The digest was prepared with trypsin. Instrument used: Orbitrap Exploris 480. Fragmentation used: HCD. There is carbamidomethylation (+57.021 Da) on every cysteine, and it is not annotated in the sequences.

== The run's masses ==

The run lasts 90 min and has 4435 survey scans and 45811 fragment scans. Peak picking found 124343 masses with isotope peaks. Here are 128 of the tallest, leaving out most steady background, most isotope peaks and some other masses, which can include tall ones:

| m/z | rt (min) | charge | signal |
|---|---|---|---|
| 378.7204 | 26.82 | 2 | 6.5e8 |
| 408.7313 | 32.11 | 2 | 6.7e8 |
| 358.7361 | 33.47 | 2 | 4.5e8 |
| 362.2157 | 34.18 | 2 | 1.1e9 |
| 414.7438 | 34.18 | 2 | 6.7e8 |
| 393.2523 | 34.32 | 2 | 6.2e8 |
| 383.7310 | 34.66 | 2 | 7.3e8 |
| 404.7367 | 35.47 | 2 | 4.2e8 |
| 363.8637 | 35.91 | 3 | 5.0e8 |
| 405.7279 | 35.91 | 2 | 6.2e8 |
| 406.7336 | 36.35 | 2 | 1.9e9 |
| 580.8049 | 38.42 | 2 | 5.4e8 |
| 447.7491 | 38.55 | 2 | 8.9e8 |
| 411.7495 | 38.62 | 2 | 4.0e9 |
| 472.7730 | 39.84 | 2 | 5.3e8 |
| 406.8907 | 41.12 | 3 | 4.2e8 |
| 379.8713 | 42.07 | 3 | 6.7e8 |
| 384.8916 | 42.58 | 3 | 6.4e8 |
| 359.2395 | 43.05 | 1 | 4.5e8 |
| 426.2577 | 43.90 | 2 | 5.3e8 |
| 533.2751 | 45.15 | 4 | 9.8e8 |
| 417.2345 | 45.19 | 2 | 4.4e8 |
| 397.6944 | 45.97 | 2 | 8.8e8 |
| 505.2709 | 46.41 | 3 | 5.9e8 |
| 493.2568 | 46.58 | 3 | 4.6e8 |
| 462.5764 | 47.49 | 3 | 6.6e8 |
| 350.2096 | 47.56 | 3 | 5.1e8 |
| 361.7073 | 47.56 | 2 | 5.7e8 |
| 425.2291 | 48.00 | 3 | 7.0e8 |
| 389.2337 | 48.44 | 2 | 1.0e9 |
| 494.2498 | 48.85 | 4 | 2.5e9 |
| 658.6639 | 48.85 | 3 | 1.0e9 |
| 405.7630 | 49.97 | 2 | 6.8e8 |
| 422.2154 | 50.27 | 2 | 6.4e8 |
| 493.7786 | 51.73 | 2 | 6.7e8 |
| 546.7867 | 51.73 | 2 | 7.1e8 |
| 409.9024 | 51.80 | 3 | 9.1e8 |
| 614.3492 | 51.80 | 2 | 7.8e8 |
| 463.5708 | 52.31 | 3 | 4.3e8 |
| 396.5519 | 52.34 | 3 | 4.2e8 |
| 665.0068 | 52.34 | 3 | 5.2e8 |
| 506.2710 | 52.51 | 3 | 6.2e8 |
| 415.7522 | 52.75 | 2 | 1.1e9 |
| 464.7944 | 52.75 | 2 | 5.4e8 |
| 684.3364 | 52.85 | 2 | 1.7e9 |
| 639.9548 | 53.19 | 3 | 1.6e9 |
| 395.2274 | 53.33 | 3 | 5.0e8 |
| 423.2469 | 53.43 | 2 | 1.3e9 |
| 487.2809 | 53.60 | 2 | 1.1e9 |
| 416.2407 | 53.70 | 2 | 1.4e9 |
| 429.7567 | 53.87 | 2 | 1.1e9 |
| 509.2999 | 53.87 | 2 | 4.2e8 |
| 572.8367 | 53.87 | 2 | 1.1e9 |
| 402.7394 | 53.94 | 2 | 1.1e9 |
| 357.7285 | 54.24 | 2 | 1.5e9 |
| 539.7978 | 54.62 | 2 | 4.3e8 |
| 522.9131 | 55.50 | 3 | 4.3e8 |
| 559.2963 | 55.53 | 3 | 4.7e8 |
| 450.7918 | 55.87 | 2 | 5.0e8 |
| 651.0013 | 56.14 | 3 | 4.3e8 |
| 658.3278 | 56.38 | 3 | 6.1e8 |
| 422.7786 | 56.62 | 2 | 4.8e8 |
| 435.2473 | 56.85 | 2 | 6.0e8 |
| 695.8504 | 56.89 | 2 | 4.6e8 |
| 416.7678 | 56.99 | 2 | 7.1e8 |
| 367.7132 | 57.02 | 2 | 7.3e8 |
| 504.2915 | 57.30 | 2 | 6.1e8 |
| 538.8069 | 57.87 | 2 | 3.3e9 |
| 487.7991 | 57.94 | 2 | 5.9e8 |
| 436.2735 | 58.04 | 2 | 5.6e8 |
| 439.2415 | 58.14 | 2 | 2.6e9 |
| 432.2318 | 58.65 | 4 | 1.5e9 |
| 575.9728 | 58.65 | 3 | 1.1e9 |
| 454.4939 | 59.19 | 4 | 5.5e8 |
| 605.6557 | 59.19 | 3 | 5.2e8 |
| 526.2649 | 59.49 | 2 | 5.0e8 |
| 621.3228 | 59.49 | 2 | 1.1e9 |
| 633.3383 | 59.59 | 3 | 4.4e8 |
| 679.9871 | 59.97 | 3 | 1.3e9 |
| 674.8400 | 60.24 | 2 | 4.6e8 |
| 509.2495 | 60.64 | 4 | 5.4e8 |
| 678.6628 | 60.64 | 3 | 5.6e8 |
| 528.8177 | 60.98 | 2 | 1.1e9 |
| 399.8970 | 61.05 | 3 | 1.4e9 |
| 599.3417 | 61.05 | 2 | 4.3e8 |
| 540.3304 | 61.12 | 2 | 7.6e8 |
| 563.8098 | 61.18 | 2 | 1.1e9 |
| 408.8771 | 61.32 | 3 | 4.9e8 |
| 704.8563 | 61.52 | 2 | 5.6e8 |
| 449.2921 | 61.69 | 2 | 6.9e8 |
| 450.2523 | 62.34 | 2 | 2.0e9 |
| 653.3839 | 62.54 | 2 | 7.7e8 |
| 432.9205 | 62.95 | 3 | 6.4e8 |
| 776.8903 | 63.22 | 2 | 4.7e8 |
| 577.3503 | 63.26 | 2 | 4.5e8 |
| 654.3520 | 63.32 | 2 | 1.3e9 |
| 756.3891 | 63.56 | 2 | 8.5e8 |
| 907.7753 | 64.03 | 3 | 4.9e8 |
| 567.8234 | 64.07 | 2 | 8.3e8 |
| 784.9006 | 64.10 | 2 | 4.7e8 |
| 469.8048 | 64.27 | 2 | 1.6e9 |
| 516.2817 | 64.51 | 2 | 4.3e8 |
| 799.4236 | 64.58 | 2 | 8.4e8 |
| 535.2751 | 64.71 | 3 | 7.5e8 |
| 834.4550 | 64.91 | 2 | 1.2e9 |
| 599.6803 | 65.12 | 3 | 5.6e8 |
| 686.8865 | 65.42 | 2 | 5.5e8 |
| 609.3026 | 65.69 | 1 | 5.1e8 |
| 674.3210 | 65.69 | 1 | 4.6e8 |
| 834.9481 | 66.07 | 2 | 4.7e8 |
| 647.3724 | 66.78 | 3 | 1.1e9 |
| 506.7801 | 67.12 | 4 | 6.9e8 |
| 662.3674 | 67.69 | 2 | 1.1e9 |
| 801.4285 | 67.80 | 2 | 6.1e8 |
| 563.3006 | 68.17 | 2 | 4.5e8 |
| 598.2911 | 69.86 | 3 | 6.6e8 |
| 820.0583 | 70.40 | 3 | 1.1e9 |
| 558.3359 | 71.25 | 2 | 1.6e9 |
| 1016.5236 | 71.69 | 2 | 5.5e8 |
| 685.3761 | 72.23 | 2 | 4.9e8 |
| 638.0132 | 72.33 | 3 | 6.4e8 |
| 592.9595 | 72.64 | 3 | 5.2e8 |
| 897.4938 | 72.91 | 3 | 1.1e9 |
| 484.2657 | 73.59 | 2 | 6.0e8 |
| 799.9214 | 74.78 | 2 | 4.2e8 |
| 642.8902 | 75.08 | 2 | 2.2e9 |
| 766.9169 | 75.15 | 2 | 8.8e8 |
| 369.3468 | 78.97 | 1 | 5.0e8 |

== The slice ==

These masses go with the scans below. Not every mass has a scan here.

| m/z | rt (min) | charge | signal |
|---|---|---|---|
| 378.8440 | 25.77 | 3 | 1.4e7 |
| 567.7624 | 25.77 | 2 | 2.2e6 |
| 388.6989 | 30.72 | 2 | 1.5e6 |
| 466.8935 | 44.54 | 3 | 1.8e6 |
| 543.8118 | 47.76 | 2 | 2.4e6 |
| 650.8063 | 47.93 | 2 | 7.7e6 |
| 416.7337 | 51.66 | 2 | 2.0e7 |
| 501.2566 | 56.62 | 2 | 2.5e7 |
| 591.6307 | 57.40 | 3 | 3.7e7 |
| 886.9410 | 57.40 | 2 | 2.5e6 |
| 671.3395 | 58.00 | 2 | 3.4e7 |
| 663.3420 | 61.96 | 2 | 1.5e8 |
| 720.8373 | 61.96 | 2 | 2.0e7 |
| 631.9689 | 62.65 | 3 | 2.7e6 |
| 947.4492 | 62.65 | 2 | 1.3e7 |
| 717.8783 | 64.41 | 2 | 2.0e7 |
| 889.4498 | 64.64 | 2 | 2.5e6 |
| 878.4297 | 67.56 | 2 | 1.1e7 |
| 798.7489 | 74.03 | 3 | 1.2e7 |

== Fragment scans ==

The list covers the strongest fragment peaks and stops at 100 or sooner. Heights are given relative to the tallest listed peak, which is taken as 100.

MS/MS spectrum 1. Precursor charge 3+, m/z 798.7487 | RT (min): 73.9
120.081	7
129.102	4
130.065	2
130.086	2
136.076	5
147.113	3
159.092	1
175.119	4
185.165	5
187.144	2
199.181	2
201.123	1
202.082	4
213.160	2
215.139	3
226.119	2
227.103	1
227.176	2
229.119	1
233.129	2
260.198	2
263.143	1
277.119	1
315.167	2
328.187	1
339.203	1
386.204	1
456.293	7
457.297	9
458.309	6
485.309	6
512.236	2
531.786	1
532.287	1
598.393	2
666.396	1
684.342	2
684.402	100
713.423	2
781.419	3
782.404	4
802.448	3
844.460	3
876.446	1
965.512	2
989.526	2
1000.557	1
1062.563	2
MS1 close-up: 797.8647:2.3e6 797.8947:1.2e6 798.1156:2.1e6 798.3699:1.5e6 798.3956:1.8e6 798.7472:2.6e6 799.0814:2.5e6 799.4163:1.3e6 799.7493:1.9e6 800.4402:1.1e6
Explained peaks:
| m/z | ion |
|---|---|
| 147.113 | y1 +K |
| 260.198 | y2 +I |
| 485.309 | y4 +PQ |
| 598.393 | y5 +L |
| 713.423 | y6 +D |
| 844.460 | y7 +M |
| 1000.557 | y9 +GV |
| 227.176 | b2 +LL |
| 876.446 | b7 |
| 989.526 | b8 +L |
| 129.102 | y1-H2O |
| 130.086 | y1-NH3 |
| 199.181 | a2 |
| 120.081 | imm. F |
| 136.076 | imm. Y |
Interpretation: LLYTQEQLFEEGVMDLPQIK
How sure: 0.99
Other candidates: none close

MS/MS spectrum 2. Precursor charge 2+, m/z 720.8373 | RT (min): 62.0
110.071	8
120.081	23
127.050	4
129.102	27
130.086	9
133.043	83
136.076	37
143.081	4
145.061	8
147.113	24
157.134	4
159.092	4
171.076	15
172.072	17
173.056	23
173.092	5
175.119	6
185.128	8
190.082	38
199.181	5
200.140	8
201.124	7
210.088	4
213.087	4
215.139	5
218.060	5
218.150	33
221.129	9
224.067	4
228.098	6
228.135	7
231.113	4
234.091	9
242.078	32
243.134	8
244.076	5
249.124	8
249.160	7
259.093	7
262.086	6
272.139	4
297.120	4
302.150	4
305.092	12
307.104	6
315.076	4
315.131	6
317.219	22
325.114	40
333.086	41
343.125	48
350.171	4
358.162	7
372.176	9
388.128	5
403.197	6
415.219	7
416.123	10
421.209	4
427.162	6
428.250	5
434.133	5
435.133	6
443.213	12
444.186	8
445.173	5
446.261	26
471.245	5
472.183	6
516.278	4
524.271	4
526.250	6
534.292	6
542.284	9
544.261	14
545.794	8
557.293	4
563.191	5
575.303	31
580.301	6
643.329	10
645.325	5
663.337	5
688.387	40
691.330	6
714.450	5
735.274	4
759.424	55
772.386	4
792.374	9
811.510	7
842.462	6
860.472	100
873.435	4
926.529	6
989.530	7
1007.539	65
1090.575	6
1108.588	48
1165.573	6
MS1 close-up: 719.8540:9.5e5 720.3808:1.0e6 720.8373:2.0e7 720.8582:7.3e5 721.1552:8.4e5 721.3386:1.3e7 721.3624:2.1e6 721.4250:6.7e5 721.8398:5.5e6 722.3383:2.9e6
Explained peaks:
| m/z | ion |
|---|---|
| 147.113 | y1 +K |
| 218.150 | y2 +A |
| 317.219 | y3 +V |
| 446.261 | y4 +E |
| 575.303 | y5 +E |
| 688.387 | y6 +L |
| 759.424 | y7 +A |
| 860.472 | y8 +T |
| 1007.539 | y9 +F |
| 1108.588 | y10 +T |
| 173.056 | b2 +DG |
| 333.086 | b3 +C |
| 434.133 | b4 +T |
| 129.102 | y1-H2O |
| 130.086 | y1-NH3 |
| 200.140 | y2-H2O |
| 201.124 | y2-NH3 |
| 428.250 | y4-H2O |
| 557.293 | y5-H2O |
| 842.462 | y8-H2O |
| 989.530 | y9-H2O |
| 1090.575 | y10-H2O |
| 545.794 | y10-H2O(2+) |
| 315.076 | b3-H2O |
| 416.123 | b4-H2O |
| 563.191 | b5-H2O |
| 735.274 | b7-H2O |
| 145.061 | a2 |
| 305.092 | a3 |
| 157.134 | int(AL-CO) |
| 173.092 | int(TA) |
| 185.128 | int(AL) |
| 215.139 | int(LE-CO) |
| 218.060 | int(GC) |
| 221.129 | int(TF-CO) |
| 231.113 | int(TF-H2O) |
| 234.091 | int(CT-CO) |
| 243.134 | int(LE) |
| 244.076 | int(CT-H2O) |
| 249.124 | int(TF) |
| 259.093 | int(EE) |
| 262.086 | int(CT) |
| 350.171 | int(TFT) |
| 358.162 | int(EEV) |
| 372.176 | int(LEE) |
| 415.219 | int(TALE) |
| 421.209 | int(TFTA) |
| 443.213 | int(ALEE) |
| 471.245 | int(LEEV) |
| 120.081 | imm. F |
| 133.043 | imm. C(cam) |
Interpretation: DGCTFTALEEVAK
How sure: 0.99
Other candidates: none close

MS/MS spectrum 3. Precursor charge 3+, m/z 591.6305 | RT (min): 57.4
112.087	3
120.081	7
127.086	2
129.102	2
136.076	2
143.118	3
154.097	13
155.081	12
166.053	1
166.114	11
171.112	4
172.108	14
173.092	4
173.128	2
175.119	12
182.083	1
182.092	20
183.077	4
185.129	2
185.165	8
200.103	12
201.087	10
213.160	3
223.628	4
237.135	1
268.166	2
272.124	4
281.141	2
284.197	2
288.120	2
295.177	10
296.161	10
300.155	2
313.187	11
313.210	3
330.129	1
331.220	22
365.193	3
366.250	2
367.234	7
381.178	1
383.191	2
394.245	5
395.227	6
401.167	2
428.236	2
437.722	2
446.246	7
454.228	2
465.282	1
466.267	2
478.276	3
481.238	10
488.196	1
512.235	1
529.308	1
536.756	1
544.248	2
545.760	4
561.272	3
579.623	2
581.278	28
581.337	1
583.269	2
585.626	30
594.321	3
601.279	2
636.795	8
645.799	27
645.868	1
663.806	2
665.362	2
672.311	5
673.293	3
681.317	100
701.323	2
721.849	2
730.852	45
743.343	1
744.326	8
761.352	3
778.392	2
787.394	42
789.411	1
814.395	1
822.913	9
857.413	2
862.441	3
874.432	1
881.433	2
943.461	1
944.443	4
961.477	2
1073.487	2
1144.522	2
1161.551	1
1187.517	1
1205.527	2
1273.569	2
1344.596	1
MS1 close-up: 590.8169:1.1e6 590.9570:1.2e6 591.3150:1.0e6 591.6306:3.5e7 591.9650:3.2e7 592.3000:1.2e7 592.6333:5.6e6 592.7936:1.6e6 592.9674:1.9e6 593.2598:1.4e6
Explained peaks:
| m/z | ion |
|---|---|
| 175.119 | y1 +R |
| 331.220 | y2 +R |
| 166.114 | y2(2+) |
| 446.246 | y3 +D |
| 223.628 | y3(2+) |
| 561.272 | y4 +D |
| 281.141 | y4(2+) |
| 761.352 | y6 +AE |
| 381.178 | y6(2+) |
| 874.432 | y7 +I |
| 437.722 | y7(2+) |
| 961.477 | y8 +S |
| 481.238 | y8(2+) |
| 545.760 | y9(2+) +E |
| 1161.551 | y10 +A |
| 581.278 | y10(2+) |
| 645.799 | y11(2+) +E |
| 681.317 | y12(2+) +A |
| 730.852 | y13(2+) +V |
| 787.394 | y14(2+) +L |
| 822.913 | y15(2+) +A |
| 200.103 | b2 +QA |
| 313.187 | b3 +L |
| 313.210 | y2-H2O |
| 428.236 | y3-H2O |
| 544.248 | y4-NH3 |
| 672.311 | y5-H2O |
| 673.293 | y5-NH3 |
| 743.343 | y6-H2O |
| 744.326 | y6-NH3 |
| 857.413 | y7-NH3 |
| 943.461 | y8-H2O |
| 944.443 | y8-NH3 |
| 1073.487 | y9-NH3 |
| 536.756 | y9-H2O(2+) |
| 1144.522 | y10-NH3 |
| 1273.569 | y11-NH3 |
| 636.795 | y11-H2O(2+) |
| 1344.596 | y12-NH3 |
| 721.849 | y13-H2O(2+) |
| 778.392 | y14-H2O(2+) |
| 814.395 | y15-NH3(2+) |
| 182.092 | b2-H2O |
| 183.077 | b2-NH3 |
| 295.177 | b3-H2O |
| 296.161 | b3-NH3 |
| 394.245 | b4-H2O |
| 395.227 | b4-NH3 |
| 465.282 | b5-H2O |
| 466.267 | b5-NH3 |
| 594.321 | b6-H2O |
| 665.362 | b7-H2O |
| 881.433 | b9-H2O |
| 172.108 | a2 |
| 585.626 | precursor-H2O(3+) |
| 143.118 | int(VA-CO) |
| 171.112 | int(VA) |
| 173.092 | int(AE-CO) |
| 185.129 | int(AL) |
| 185.165 | int(LV-CO) |
| 201.087 | int(AE) |
| 213.160 | int(LV) |
| 272.124 | int(AEA) |
| 284.197 | int(ALV) |
| 288.120 | int(AES) |
| 300.155 | int(VAE) |
| 330.129 | int(EAE) |
| 401.167 | int(AEAE) |
| 112.087 | imm. R-NH3 |
Interpretation: QALVAEAESIAEDDRR
How sure: 0.99
Other candidates: none close

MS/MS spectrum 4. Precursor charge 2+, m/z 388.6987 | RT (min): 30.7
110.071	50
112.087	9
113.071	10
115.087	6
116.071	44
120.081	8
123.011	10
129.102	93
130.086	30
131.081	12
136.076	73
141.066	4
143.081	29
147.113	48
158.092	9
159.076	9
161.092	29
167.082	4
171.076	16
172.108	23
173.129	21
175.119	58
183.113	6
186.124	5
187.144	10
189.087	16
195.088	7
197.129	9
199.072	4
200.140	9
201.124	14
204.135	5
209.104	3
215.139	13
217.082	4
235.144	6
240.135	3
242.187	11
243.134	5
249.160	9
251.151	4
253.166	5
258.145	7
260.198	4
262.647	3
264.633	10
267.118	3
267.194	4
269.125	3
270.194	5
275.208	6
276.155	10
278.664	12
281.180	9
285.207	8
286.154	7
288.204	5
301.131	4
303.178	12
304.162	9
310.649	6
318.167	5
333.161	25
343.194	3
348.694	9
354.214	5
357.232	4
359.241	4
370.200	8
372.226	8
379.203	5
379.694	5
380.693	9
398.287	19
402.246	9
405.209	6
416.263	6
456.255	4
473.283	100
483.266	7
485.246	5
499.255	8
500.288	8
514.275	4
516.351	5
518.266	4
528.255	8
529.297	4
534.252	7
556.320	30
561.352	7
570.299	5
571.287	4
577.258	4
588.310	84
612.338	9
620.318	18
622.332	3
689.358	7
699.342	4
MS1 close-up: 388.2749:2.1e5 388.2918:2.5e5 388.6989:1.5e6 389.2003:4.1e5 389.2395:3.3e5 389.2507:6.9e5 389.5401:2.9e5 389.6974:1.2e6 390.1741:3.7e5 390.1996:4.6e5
Explained peaks:
| m/z | ion |
|---|---|
| 175.119 | y1 +R |
| 303.178 | y2 +Q |
| 416.263 | y3 +L |
| 473.283 | y4 +G |
| 588.310 | y5 +D |
| 689.358 | y6 +T |
| 189.087 | b2 +ST |
| 158.092 | y1-NH3 |
| 286.154 | y2-NH3 |
| 456.255 | y4-NH3 |
| 570.299 | y5-H2O |
| 571.287 | y5-NH3 |
| 171.076 | b2-H2O |
| 161.092 | a2 |
| 379.694 | precursor-H2O(2+) |
| 112.087 | imm. R-NH3 |
Interpretation: STDGLQR
How sure: 0.99
Other candidates: none close

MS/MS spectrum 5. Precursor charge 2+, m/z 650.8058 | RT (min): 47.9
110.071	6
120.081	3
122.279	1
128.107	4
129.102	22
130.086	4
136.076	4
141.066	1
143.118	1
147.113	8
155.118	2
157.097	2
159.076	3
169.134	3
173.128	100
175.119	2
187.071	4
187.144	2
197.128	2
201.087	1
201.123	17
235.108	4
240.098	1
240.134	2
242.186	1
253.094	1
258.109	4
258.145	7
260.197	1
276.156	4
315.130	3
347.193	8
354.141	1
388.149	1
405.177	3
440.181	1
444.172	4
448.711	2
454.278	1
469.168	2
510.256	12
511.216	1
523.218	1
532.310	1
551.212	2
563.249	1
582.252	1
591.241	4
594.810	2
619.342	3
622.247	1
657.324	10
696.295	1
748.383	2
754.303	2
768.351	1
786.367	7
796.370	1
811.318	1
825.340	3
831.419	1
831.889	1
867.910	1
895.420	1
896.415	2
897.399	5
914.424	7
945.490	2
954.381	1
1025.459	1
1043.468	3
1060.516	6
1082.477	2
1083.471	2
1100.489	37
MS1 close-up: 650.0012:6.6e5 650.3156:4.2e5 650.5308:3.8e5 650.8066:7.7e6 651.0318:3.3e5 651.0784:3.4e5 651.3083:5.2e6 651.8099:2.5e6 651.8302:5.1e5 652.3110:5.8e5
Explained peaks:
| m/z | ion |
|---|---|
| 147.113 | y1 +K |
| 276.156 | y2 +E |
| 347.193 | y3 +A |
| 510.256 | y4 +Y |
| 657.324 | y5 +F |
| 786.367 | y6 +E |
| 914.424 | y7 +Q |
| 1043.468 | y8 +E |
| 1100.489 | y9 +G |
| 201.123 | b2 +TV |
| 258.145 | b3 +G |
| 1025.459 | b9 |
| 129.102 | y1-H2O |
| 130.086 | y1-NH3 |
| 768.351 | y6-H2O |
| 896.415 | y7-H2O |
| 897.399 | y7-NH3 |
| 448.711 | y7-H2O(2+) |
| 1082.477 | y9-H2O |
| 1083.471 | y9-NH3 |
| 240.134 | b3-H2O |
| 173.128 | a2 |
| 157.097 | int(VG) |
| 159.076 | int(GE-CO) |
| 187.071 | int(GE) |
| 201.087 | int(AE) |
| 235.108 | int(YA) |
| 240.098 | int(EQ-H2O) |
| 258.109 | int(EQ) |
| 315.130 | int(GEQ) |
| 405.177 | int(QEF) |
| 440.181 | int(EFY) |
| 444.172 | int(GEQE) |
| 511.216 | int(EFYA) |
| 120.081 | imm. F |
| 136.076 | imm. Y |
Interpretation: TVGEQEFYAEK
How sure: 0.99
Other candidates: none close

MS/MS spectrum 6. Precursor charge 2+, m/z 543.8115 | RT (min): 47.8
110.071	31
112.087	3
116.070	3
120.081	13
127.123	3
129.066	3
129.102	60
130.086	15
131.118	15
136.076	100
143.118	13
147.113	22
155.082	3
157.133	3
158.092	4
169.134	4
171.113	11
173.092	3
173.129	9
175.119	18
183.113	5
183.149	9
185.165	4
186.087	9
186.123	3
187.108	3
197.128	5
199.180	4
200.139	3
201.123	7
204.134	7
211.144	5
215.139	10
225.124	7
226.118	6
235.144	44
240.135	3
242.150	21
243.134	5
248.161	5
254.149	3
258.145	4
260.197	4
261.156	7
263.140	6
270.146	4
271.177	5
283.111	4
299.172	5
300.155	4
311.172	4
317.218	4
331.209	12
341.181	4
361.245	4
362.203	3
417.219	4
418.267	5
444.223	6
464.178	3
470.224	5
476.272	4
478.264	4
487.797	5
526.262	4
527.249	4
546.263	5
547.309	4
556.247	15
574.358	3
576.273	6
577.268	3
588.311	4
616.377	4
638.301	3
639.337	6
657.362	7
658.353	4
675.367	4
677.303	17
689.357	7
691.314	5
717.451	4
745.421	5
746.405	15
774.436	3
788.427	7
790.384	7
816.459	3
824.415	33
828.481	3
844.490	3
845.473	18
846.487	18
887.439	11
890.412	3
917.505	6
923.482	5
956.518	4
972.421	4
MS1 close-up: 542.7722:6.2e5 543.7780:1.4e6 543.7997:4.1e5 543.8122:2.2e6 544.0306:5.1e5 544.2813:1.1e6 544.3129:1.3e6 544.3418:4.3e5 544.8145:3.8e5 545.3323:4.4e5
Explained peaks:
| m/z | ion |
|---|---|
| 147.113 | y1 +K |
| 204.134 | y2 +G |
| 317.218 | y3 +L |
| 418.267 | y4 +T |
| 547.309 | y5 +E |
| 675.367 | y6 +Q |
| 746.405 | y7 +A |
| 845.473 | y8 +V |
| 242.150 | b2 +LQ |
| 129.102 | y1-H2O |
| 130.086 | y1-NH3 |
| 186.123 | y2-H2O |
| 187.108 | y2-NH3 |
| 657.362 | y6-H2O |
| 478.264 | y9-H2O(2+) |
| 225.124 | b2-NH3 |
| 923.482 | b9-NH3 |
Interpretation: LQVAQETLGK
How sure: 0.99
Other candidates: none close

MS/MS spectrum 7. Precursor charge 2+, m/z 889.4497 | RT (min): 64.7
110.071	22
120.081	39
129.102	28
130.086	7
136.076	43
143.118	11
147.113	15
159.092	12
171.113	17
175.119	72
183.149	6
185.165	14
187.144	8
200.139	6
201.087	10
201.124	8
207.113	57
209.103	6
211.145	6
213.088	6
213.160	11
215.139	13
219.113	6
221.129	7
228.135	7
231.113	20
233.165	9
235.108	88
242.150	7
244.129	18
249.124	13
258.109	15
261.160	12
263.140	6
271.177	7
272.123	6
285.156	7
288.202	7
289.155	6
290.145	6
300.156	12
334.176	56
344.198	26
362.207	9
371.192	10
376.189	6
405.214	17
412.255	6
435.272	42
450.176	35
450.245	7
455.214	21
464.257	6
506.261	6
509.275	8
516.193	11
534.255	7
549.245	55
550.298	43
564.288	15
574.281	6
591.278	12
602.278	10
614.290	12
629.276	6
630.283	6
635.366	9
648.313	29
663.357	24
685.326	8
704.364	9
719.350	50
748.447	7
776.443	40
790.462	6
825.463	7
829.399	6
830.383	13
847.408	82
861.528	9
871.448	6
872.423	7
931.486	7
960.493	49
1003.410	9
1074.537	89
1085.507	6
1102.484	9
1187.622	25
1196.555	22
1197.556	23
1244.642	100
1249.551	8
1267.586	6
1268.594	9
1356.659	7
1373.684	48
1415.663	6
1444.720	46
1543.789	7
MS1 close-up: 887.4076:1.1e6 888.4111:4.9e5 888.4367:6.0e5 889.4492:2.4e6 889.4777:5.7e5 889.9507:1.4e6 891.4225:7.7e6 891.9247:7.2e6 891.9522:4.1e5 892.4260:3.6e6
Explained peaks:
| m/z | ion |
|---|---|
| 175.119 | y1 +R |
| 290.145 | y2 +D |
| 450.176 | y3 +C |
| 549.245 | y4 +V |
| 648.313 | y5 +V |
| 719.350 | y6 +A |
| 847.408 | y7 +Q |
| 960.493 | y8 +I |
| 1074.537 | y9 +N |
| 1187.622 | y10 +L |
| 1244.642 | y11 +G |
| 1373.684 | y12 +E |
| 1444.720 | y13 +A |
| 1543.789 | y14 +V |
| 235.108 | b2 +AY |
| 334.176 | b3 +V |
| 405.214 | b4 +A |
| 534.255 | b5 +E |
| 591.278 | b6 +G |
| 704.364 | b7 +L |
| 931.486 | b9 +NI |
| 829.399 | y7-H2O |
| 830.383 | y7-NH3 |
| 1356.659 | y12-NH3 |
| 207.113 | a2 |
| 506.261 | a5 |
| 143.118 | int(VA-CO) |
| 171.113 | int(VA) |
| 200.139 | int(LN-CO) |
| 201.087 | int(AE) |
| 228.135 | int(LN) |
| 242.150 | int(IQ) |
| 258.109 | int(AEG) |
| 263.140 | int(YV) |
| 285.156 | int(GLN) |
| 300.156 | int(VAE) |
| 371.192 | int(AEGL) |
| 412.255 | int(IQAV) |
| 136.076 | imm. Y |
Interpretation: AYVAEGLNIQAVVCDR
How sure: 0.99
Other candidates: none close

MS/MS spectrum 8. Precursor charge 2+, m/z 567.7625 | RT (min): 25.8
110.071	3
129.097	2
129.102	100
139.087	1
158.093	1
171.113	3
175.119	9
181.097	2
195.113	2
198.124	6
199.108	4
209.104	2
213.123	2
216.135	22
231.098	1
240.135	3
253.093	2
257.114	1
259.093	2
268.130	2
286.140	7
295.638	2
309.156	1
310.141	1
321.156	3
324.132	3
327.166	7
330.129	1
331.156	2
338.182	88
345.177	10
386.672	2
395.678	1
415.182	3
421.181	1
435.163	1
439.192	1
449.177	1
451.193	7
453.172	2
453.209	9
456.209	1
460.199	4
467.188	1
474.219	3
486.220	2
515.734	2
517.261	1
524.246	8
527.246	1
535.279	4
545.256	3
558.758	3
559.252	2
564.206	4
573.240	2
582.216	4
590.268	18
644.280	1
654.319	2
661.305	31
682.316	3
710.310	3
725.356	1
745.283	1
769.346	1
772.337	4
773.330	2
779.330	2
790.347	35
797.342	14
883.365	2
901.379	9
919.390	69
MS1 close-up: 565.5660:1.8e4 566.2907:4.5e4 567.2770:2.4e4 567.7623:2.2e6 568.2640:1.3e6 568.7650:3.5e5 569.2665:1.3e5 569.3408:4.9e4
Explained peaks:
| m/z | ion |
|---|---|
| 175.119 | y1 +R |
| 338.182 | y2 +Y |
| 453.209 | y3 +D |
| 590.268 | y4 +H |
| 295.638 | y4(2+) |
| 661.305 | y5 +A |
| 331.156 | y5(2+) |
| 790.347 | y6 +E |
| 395.678 | y6(2+) |
| 919.390 | y7 +E |
| 460.199 | y7(2+) |
| 524.246 | y8(2+) +K |
| 216.135 | b2 +SK |
| 345.177 | b3 +E |
| 474.219 | b4 +E |
| 545.256 | b5 +A |
| 682.316 | b6 +H |
| 797.342 | b7 +D |
| 158.093 | y1-NH3 |
| 321.156 | y2-NH3 |
| 573.240 | y4-NH3 |
| 644.280 | y5-NH3 |
| 772.337 | y6-H2O |
| 386.672 | y6-H2O(2+) |
| 901.379 | y7-H2O |
| 451.193 | y7-H2O(2+) |
| 515.734 | y8-NH3(2+) |
| 198.124 | b2-H2O |
| 199.108 | b2-NH3 |
| 327.166 | b3-H2O |
| 456.209 | b4-H2O |
| 527.246 | b5-H2O |
| 779.330 | b7-H2O |
| 517.261 | a5 |
| 654.319 | a6 |
| 769.346 | a7 |
| 558.758 | precursor-H2O(2+) |
| 559.252 | precursor-NH3(2+) |
| 209.104 | int(AH) |
| 231.098 | int(EE-CO) |
| 253.093 | int(HD) |
| 259.093 | int(EE) |
| 324.132 | int(AHD) |
| 330.129 | int(EEA) |
| 453.172 | int(EAHD) |
| 467.188 | int(EEAH) |
| 110.071 | imm. H |
Interpretation: SKEEAHDYR
How sure: 0.99
Other candidates: none close

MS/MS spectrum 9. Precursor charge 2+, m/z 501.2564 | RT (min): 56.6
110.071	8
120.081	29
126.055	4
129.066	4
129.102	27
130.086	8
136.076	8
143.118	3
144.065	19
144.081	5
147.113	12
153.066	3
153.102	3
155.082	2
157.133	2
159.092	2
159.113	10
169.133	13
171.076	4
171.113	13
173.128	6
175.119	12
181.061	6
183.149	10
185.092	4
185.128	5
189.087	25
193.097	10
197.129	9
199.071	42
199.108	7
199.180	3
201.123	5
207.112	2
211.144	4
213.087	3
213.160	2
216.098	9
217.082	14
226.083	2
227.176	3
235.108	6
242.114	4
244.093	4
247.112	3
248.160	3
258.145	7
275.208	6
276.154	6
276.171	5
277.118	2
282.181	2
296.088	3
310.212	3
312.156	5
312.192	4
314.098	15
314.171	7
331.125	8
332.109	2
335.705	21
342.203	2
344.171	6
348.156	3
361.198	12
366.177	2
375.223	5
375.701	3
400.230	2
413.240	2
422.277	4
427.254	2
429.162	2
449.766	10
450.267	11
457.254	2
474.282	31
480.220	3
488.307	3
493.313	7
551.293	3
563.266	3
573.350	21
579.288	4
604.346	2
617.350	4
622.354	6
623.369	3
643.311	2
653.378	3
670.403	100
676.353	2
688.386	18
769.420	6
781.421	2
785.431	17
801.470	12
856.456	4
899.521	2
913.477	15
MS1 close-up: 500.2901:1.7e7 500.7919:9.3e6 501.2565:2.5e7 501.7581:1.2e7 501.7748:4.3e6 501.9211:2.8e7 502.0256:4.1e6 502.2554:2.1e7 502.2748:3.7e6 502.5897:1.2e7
Explained peaks:
| m/z | ion |
|---|---|
| 175.119 | y1 +R |
| 361.198 | y2 +W |
| 474.282 | y3 +I |
| 573.350 | y4 +V |
| 670.403 | y5 +P |
| 335.705 | y5(2+) |
| 785.431 | y6 +D |
| 217.082 | b2 +DT |
| 332.109 | b3 +D |
| 429.162 | b4 +P |
| 344.171 | y2-NH3 |
| 457.254 | y3-NH3 |
| 653.378 | y5-NH3 |
| 199.071 | b2-H2O |
| 314.098 | b3-H2O |
| 189.087 | a2 |
| 310.212 | int(PVI) |
| 312.156 | int(DPV) |
| 159.092 | imm. W |
Interpretation: DTDPVIWR
How sure: 0.99
Other candidates: none close
Another precursor seems to contribute: TPLAELVEK (2+, m/z 500.29): y1 147.113, b2 199.108, y2 276.154, b3 312.192, y3 375.223, y4 488.307, y5 617.350, y6 688.386, y7 801.470

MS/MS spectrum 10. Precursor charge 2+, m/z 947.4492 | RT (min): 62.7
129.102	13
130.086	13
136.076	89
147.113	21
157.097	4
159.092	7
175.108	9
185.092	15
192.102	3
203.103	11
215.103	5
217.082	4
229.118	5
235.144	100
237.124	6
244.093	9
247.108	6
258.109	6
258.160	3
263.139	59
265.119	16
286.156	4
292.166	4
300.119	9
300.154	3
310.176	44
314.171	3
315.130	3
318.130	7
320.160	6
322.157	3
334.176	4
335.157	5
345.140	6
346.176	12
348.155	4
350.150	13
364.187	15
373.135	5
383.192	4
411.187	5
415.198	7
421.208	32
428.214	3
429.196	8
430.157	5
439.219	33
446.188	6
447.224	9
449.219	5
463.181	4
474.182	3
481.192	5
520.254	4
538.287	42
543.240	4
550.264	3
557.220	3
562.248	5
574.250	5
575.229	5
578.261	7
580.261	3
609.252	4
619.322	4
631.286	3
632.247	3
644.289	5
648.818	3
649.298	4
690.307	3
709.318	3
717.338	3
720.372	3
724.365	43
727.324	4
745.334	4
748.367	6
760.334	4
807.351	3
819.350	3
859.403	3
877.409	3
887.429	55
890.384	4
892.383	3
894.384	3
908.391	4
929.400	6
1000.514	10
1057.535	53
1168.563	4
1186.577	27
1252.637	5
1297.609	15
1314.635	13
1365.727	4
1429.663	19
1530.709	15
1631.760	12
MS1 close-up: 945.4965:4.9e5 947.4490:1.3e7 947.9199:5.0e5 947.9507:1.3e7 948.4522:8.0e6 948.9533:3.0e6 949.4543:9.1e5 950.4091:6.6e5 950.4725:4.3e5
Explained peaks:
| m/z | ion |
|---|---|
| 147.113 | y1 +K |
| 310.176 | y2 +Y |
| 439.219 | y3 +E |
| 538.287 | y4 +V |
| 724.365 | y5 +W |
| 887.429 | y6 +Y |
| 1000.514 | y7 +I |
| 1057.535 | y8 +G |
| 1186.577 | y9 +E |
| 1314.635 | y10 +Q |
| 1429.663 | y11 +D |
| 1530.709 | y12 +T |
| 1631.760 | y13 +T |
| 263.139 | b2 +VY |
| 364.187 | b3 +T |
| 580.261 | b5 +TD |
| 894.384 | b8 +QEG |
| 129.102 | y1-H2O |
| 130.086 | y1-NH3 |
| 292.166 | y2-H2O |
| 421.208 | y3-H2O |
| 1168.563 | y9-H2O |
| 1297.609 | y10-NH3 |
| 648.818 | y10-H2O(2+) |
| 346.176 | b3-H2O |
| 447.224 | b4-H2O |
| 562.248 | b5-H2O |
| 690.307 | b6-H2O |
| 819.350 | b7-H2O |
| 235.144 | a2 |
| 175.108 | int(TT-CO) |
| 185.092 | int(TT-H2O) |
| 203.103 | int(TT) |
| 217.082 | int(TD) |
| 229.118 | int(VE) |
| 237.124 | int(YT-CO) |
| 244.093 | int(DQ) |
| 247.108 | int(YT-H2O) |
| 258.109 | int(QE) |
| 258.160 | int(WV-CO) |
| 265.119 | int(YT) |
| 286.156 | int(WV) |
| 300.119 | int(TTD-H2O) |
| 300.154 | int(EGI) |
| 315.130 | int(QEG) |
| 318.130 | int(TTD) |
| 322.157 | int(YW-CO) |
| 334.176 | int(GIY) |
| 345.140 | int(TDQ) |
| 350.150 | int(YW) |
| 373.135 | int(DQE) |
| 415.198 | int(WVE) |
| 428.214 | int(QEGI) |
| 430.157 | int(DQEG) |
| 446.188 | int(TTDQ) |
| 449.219 | int(YWV) |
| 474.182 | int(TDQE) |
| 481.192 | int(YTTD) |
| 520.254 | int(GIYW) |
| 578.261 | int(YWVE) |
| 136.076 | imm. Y |
| 159.092 | imm. W |
Interpretation: VYTTDQEGIYWVEYK
How sure: 0.99
Other candidates: none close

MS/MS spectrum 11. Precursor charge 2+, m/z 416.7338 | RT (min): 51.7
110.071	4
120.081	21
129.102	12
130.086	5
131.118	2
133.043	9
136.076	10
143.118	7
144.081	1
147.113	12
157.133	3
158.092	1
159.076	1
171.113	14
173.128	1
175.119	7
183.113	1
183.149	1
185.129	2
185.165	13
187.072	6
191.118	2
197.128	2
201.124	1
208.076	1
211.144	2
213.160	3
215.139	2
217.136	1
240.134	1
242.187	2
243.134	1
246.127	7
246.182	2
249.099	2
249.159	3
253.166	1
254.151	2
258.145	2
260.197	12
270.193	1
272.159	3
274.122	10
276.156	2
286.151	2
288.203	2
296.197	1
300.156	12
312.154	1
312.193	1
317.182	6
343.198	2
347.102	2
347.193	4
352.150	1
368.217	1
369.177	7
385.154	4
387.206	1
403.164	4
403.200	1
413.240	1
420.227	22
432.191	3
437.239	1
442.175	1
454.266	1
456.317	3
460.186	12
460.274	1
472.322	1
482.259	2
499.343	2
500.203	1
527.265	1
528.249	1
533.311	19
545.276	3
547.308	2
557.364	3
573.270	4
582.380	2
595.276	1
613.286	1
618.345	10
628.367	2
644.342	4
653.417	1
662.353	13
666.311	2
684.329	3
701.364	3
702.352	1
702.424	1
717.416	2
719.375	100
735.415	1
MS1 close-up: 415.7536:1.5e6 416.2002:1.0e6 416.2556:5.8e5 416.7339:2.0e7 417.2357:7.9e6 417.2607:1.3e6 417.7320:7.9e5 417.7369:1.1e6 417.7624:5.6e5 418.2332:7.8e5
Explained peaks:
| m/z | ion |
|---|---|
| 147.113 | y1 +K |
| 260.197 | y2 +L |
| 420.227 | y3 +C |
| 533.311 | y4 +L |
| 662.353 | y5 +E |
| 719.375 | y6 +G |
| 171.113 | b2 +IG |
| 300.156 | b3 +E |
| 413.240 | b4 +L |
| 573.270 | b5 +C |
| 129.102 | y1-H2O |
| 130.086 | y1-NH3 |
| 242.187 | y2-H2O |
| 403.200 | y3-NH3 |
| 644.342 | y5-H2O |
| 701.364 | y6-H2O |
| 702.352 | y6-NH3 |
| 143.118 | a2 |
| 272.159 | a3 |
| 545.276 | a5 |
| 159.076 | int(GE-CO) |
| 187.072 | int(GE) |
| 215.139 | int(EL-CO) |
| 243.134 | int(EL) |
| 246.127 | int(LC-CO) |
| 274.122 | int(LC) |
| 385.154 | int(ELC-H2O) |
| 387.206 | int(LCL) |
| 403.164 | int(ELC) |
| 460.186 | int(GELC) |
| 133.043 | imm. C(cam) |
Interpretation: IGELCLK
How sure: 0.98
Other candidates: none close

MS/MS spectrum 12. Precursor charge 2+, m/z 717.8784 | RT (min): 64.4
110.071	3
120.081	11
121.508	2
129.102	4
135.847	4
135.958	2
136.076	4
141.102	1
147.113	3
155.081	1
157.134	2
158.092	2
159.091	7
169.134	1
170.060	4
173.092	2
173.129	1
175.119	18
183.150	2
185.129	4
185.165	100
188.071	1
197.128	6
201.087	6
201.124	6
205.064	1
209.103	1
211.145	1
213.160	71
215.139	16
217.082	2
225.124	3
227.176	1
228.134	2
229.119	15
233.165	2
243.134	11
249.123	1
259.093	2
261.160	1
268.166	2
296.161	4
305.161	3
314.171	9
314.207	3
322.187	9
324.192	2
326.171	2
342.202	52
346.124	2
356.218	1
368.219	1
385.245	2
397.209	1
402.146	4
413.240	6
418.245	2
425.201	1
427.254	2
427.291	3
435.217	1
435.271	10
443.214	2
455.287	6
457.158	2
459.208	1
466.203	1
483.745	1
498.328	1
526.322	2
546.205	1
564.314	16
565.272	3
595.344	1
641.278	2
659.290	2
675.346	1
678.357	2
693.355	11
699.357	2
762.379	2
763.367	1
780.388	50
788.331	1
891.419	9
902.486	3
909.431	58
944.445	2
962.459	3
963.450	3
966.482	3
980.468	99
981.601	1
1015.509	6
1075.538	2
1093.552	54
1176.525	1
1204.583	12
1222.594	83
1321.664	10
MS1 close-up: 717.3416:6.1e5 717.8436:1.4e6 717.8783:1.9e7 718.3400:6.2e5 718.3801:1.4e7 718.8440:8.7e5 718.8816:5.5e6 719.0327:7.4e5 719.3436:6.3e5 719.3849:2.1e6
Explained peaks:
| m/z | ion |
|---|---|
| 175.119 | y1 +R |
| 322.187 | y2 +F |
| 435.271 | y3 +L |
| 564.314 | y4 +E |
| 693.355 | y5 +E |
| 780.388 | y6 +S |
| 909.431 | y7 +E |
| 980.468 | y8 +A |
| 1093.552 | y9 +L |
| 1222.594 | y10 +E |
| 1321.664 | y11 +V |
| 213.160 | b2 +IV |
| 342.202 | b3 +E |
| 455.287 | b4 +L |
| 526.322 | b5 +A |
| 158.092 | y1-NH3 |
| 305.161 | y2-NH3 |
| 418.245 | y3-NH3 |
| 675.346 | y5-H2O |
| 762.379 | y6-H2O |
| 763.367 | y6-NH3 |
| 891.419 | y7-H2O |
| 962.459 | y8-H2O |
| 963.450 | y8-NH3 |
| 1075.538 | y9-H2O |
| 1204.583 | y10-H2O |
| 324.192 | b3-H2O |
| 185.165 | a2 |
| 314.207 | a3 |
| 427.291 | a4 |
| 498.328 | a5 |
| 157.134 | int(LA-CO) |
| 173.092 | int(AE-CO) |
| 185.129 | int(LA) |
| 201.087 | int(AE) |
| 201.124 | int(VE-CO) |
| 215.139 | int(EL-CO) |
| 217.082 | int(ES) |
| 225.124 | int(EL-H2O) |
| 229.119 | int(VE) |
| 233.165 | int(LF-CO) |
| 243.134 | int(EL) |
| 259.093 | int(EE) |
| 261.160 | int(LF) |
| 296.161 | int(ELA-H2O) |
| 314.171 | int(ELA) |
| 346.124 | int(ESE) |
| 413.240 | int(VELA) |
| 443.214 | int(ELAE) |
| 459.208 | int(SEEL) |
| 120.081 | imm. F |
Interpretation: IVELAESEELFR
How sure: 0.99
Other candidates: none close
Another precursor seems to contribute: HAGAEVICTDVGM(ox)AFPLDPPELM(ox)AHR (4+, m/z 717.34): b2 209.103, b5 466.203, b6 565.272, b7 678.357, y8 966.482

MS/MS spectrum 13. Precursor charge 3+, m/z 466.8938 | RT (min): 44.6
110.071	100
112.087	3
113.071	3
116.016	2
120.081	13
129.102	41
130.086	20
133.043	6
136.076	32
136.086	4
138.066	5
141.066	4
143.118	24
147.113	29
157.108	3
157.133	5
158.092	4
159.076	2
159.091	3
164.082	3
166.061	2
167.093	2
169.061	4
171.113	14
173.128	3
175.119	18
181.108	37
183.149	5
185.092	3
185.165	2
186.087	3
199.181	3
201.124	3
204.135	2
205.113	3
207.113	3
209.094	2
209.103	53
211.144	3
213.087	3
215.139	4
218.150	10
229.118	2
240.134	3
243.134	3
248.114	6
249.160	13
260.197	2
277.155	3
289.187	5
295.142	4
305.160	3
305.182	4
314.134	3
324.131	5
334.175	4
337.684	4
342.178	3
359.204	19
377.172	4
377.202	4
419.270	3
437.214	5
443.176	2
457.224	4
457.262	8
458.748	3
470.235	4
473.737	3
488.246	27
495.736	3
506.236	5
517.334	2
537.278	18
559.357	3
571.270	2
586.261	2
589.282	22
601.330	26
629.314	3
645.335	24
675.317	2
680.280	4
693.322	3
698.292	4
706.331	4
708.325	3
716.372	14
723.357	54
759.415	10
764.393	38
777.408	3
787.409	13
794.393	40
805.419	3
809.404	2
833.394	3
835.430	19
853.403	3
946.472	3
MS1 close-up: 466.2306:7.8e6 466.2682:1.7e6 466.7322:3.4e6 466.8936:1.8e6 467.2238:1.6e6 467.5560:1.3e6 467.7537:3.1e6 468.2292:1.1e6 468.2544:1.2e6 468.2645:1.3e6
Explained peaks: no ion series assigned
Interpretation: none found
A peptide near this m/z would explain some peaks: VAYIEPSR (2+, m/z 467.75): b2 171.113, y1 175.119, b3 334.175, y3 359.204, y4 488.246, y5 601.330, y6 764.393, y7 835.430

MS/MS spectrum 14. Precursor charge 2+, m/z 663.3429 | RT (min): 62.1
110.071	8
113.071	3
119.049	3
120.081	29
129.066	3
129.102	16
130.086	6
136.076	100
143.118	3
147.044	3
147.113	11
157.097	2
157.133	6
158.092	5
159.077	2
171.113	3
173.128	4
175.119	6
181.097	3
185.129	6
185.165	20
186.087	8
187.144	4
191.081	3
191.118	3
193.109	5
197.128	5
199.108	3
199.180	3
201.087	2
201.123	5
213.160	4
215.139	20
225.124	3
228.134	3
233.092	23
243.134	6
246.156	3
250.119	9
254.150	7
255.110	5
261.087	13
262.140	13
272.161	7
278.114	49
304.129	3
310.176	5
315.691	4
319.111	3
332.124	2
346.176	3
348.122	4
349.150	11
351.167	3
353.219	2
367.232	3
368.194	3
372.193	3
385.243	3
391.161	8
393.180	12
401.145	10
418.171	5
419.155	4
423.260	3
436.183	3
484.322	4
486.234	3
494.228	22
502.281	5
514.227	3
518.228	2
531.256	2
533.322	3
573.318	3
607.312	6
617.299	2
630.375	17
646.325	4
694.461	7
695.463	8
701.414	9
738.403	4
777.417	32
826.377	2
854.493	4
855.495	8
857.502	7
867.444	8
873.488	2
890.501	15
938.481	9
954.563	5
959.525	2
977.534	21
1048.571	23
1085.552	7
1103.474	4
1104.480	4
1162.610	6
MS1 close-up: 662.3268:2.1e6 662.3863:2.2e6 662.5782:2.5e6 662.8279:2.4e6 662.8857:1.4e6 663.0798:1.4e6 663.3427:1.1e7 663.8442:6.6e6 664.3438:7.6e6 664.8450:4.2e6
Explained peaks:
| m/z | ion |
|---|---|
| 147.113 | y1 +K |
| 262.140 | y2 +D |
| 393.180 | y3 +M |
| 494.228 | y4 +T |
| 607.312 | y5 +L |
| 777.417 | y7 +IG |
| 890.501 | y8 +L |
| 977.534 | y9 +S |
| 1048.571 | y10 +A |
| 1162.610 | y11 +N |
| 278.114 | b2 +YN |
| 349.150 | b3 +A |
| 436.183 | b4 +S |
| 129.102 | y1-H2O |
| 130.086 | y1-NH3 |
| 646.325 | y6-H2O |
| 959.525 | y9-H2O |
| 261.087 | b2-NH3 |
| 332.124 | b3-NH3 |
| 418.171 | b4-H2O |
| 419.155 | b4-NH3 |
| 531.256 | b5-H2O |
| 250.119 | a2 |
| 143.118 | int(IG-CO) |
| 158.092 | int(NA-CO) |
| 159.077 | int(AS) |
| 171.113 | int(IG) |
| 173.128 | int(SL-CO) |
| 186.087 | int(NA) |
| 187.144 | int(LT-CO) |
| 197.128 | int(LT-H2O) |
| 201.123 | int(SL) |
| 215.139 | int(LT) |
| 254.150 | int(ASL-H2O) |
| 272.161 | int(ASL) |
| 348.122 | int(TMD) |
| 385.243 | int(ASLI) |
| 136.076 | imm. Y |
Interpretation: YNASLIGLTMDK
How sure: 0.99
Other candidates: none close

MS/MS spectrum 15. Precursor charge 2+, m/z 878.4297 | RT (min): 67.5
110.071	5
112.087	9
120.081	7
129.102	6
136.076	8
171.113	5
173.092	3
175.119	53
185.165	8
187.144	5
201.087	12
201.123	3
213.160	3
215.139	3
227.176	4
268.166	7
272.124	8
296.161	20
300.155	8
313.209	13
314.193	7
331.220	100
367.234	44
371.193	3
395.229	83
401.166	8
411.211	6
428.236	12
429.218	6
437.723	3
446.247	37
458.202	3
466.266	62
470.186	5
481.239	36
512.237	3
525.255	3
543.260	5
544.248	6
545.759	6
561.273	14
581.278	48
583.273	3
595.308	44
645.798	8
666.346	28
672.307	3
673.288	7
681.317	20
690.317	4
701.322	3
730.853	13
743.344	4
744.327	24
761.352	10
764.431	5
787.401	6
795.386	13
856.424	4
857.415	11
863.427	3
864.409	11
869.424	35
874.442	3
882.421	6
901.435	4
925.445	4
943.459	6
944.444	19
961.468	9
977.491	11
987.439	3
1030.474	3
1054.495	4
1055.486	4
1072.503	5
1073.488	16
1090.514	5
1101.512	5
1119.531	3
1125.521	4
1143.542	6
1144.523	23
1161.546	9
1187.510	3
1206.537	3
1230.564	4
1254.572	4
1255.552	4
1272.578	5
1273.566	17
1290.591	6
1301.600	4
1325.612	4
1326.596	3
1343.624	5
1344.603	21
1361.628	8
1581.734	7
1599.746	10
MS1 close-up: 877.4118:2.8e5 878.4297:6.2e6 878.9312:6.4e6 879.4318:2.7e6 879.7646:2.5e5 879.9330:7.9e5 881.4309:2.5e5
Against scan 3, the neutral mass is about 17.02 Da lighter. Shared peaks include scan 3's y8(2+), y9(2+), y10, y10(2+), y11(2+), y12(2+), y13(2+) and y14(2+). Moved by the same mass: that scan's b3 to 296.161.
Explained peaks:
| m/z | ion |
|---|---|
| 175.119 | y1 +R |
| 331.220 | y2 +R |
| 446.247 | y3 +D |
| 561.273 | y4 +D |
| 690.317 | y5 +E |
| 761.352 | y6 +A |
| 874.442 | y7 +I |
| 961.468 | y8 +S |
| 481.239 | y8(2+) |
| 1090.514 | y9 +E |
| 545.759 | y9(2+) |
| 1161.546 | y10 +A |
| 581.278 | y10(2+) |
| 1290.591 | y11 +E |
| 645.798 | y11(2+) |
| 1361.628 | y12 +A |
| 681.317 | y12(2+) |
| 730.853 | y13(2+) +V |
| 787.401 | y14(2+) +L |
| 296.161 | b3 +(pyro)-QAL |
| 395.229 | b4 +V |
| 466.266 | b5 +A |
| 595.308 | b6 +E |
| 666.346 | b7 +A |
| 795.386 | b8 +E |
| 882.421 | b9 +S |
| 1581.734 | b15 |
| 313.209 | y2-H2O |
| 314.193 | y2-NH3 |
| 428.236 | y3-H2O |
| 429.218 | y3-NH3 |
| 543.260 | y4-H2O |
| 544.248 | y4-NH3 |
| 672.307 | y5-H2O |
| 673.288 | y5-NH3 |
| 743.344 | y6-H2O |
| 744.327 | y6-NH3 |
| 856.424 | y7-H2O |
| 857.415 | y7-NH3 |
| 943.459 | y8-H2O |
| 944.444 | y8-NH3 |
| 1072.503 | y9-H2O |
| 1073.488 | y9-NH3 |
| 1143.542 | y10-H2O |
| 1144.523 | y10-NH3 |
| 1272.578 | y11-H2O |
| 1273.566 | y11-NH3 |
| 1343.624 | y12-H2O |
| 1344.603 | y12-NH3 |
| 864.409 | b9-H2O |
| 977.491 | b10-H2O |
| 268.166 | a3 |
| 367.234 | a4 |
| 869.424 | precursor-H2O(2+) |
| 171.113 | int(VA) |
| 173.092 | int(AE-CO) |
| 185.165 | int(LV-CO) |
| 201.087 | int(AE) |
| 201.123 | int(SI) |
| 213.160 | int(LV) |
| 272.124 | int(AEA) |
| 300.155 | int(VAE) |
| 371.193 | int(VAEA) |
| 401.166 | int(AEAE) |
| 112.087 | imm. R-NH3 |
Interpretation: (pyro)-QALVAEAESIAEDDRR
How sure: 0.99
Other candidates: none close

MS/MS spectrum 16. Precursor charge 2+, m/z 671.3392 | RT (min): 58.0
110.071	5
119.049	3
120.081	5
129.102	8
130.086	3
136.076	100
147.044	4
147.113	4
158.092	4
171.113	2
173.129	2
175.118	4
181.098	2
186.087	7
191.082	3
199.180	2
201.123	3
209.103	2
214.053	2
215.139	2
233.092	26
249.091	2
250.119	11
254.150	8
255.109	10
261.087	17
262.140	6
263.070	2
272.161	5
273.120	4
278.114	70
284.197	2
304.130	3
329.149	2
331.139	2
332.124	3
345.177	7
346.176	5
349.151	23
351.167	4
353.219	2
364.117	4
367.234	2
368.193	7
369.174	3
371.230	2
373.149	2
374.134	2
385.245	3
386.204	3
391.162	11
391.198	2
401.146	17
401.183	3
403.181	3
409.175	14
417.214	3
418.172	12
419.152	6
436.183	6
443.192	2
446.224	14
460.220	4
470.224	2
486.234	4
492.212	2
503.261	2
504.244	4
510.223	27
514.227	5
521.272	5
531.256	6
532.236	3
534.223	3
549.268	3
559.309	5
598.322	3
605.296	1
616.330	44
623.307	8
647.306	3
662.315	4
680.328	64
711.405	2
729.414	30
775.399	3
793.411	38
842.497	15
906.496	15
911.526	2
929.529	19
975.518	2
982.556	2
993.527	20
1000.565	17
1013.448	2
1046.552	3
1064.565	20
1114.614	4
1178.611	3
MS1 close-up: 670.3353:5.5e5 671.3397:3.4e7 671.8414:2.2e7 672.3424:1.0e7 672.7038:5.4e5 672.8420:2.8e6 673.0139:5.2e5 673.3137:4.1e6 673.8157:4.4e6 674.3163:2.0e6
Compared with scan 14, this peptide measures about 15.99 Da heavier. Recurring here: that scan's b2, b3, b4, y1 and y2. Moved by the same mass: that scan's y3 to 409.175, y4 to 510.223, y5 to 623.307, y7 to 793.411, y8 to 906.496.
Explained peaks:
| m/z | ion |
|---|---|
| 147.113 | y1 +K |
| 262.140 | y2 +D |
| 409.175 | y3 +M(ox) |
| 510.223 | y4 +T |
| 623.307 | y5 +L |
| 680.328 | y6 +G |
| 793.411 | y7 +I |
| 906.496 | y8 +L |
| 993.527 | y9 +S |
| 1064.565 | y10 +A |
| 1178.611 | y11 +N |
| 278.114 | b2 +YN |
| 349.151 | b3 +A |
| 436.183 | b4 +S |
| 549.268 | b5 +L |
| 129.102 | y1-H2O |
| 130.086 | y1-NH3 |
| 345.177 | y3-CH4SO |
| 391.162 | y3-H2O |
| 446.224 | y4-CH4SO |
| 492.212 | y4-H2O |
| 559.309 | y5-CH4SO |
| 605.296 | y5-H2O |
| 616.330 | y6-CH4SO |
| 662.315 | y6-H2O |
| 729.414 | y7-CH4SO |
| 775.399 | y7-H2O |
| 842.497 | y8-CH4SO |
| 929.529 | y9-CH4SO |
| 975.518 | y9-H2O |
| 1000.565 | y10-CH4SO |
| 1046.552 | y10-H2O |
| 1114.614 | y11-CH4SO |
| 261.087 | b2-NH3 |
| 331.139 | b3-H2O |
| 332.124 | b3-NH3 |
| 418.172 | b4-H2O |
| 419.152 | b4-NH3 |
| 531.256 | b5-H2O |
| 532.236 | b5-NH3 |
| 250.119 | a2 |
| 521.272 | a5 |
| 158.092 | int(NA-CO) |
| 171.113 | int(IG) |
| 173.129 | int(SL-CO) |
| 186.087 | int(NA) |
| 201.123 | int(SL) |
| 215.139 | int(LT) |
| 249.091 | int(TM(ox)) |
| 254.150 | int(ASL-H2O) |
| 255.109 | int(NAS-H2O) |
| 263.070 | int(M(ox)D) |
| 272.161 | int(ASL) |
| 273.120 | int(NAS) |
| 284.197 | int(LIG) |
| 364.117 | int(TM(ox)D) |
| 371.230 | int(SLIG) |
| 385.245 | int(ASLI) |
| 386.204 | int(NASL) |
| 136.076 | imm. Y |
Interpretation: YNASLIGLTM(ox)DK
How sure: 0.99
Other candidates: none close

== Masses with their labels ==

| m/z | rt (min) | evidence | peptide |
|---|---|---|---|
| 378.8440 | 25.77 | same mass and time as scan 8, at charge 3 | SKEEAHDYR |
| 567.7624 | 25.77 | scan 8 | SKEEAHDYR |
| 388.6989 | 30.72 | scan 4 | STDGLQR |
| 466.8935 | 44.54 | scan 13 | not assigned |
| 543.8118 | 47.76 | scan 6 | LQVAQETLGK |
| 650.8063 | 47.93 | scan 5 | TVGEQEFYAEK |
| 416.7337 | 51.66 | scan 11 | IGELCLK |
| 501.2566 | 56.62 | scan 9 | DTDPVIWR |
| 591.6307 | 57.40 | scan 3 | QALVAEAESIAEDDRR |
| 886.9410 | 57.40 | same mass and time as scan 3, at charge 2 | QALVAEAESIAEDDRR |
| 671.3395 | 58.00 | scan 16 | YNASLIGLTM(ox)DK |
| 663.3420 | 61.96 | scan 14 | YNASLIGLTMDK |
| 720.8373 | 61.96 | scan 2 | DGCTFTALEEVAK |
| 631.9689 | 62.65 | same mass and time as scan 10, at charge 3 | VYTTDQEGIYWVEYK |
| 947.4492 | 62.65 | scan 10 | VYTTDQEGIYWVEYK |
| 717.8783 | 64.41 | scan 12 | IVELAESEELFR |
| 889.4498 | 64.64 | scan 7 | AYVAEGLNIQAVVCDR |
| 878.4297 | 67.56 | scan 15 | (pyro)-QALVAEAESIAEDDRR |
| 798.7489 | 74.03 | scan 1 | LLYTQEQLFEEGVMDLPQIK |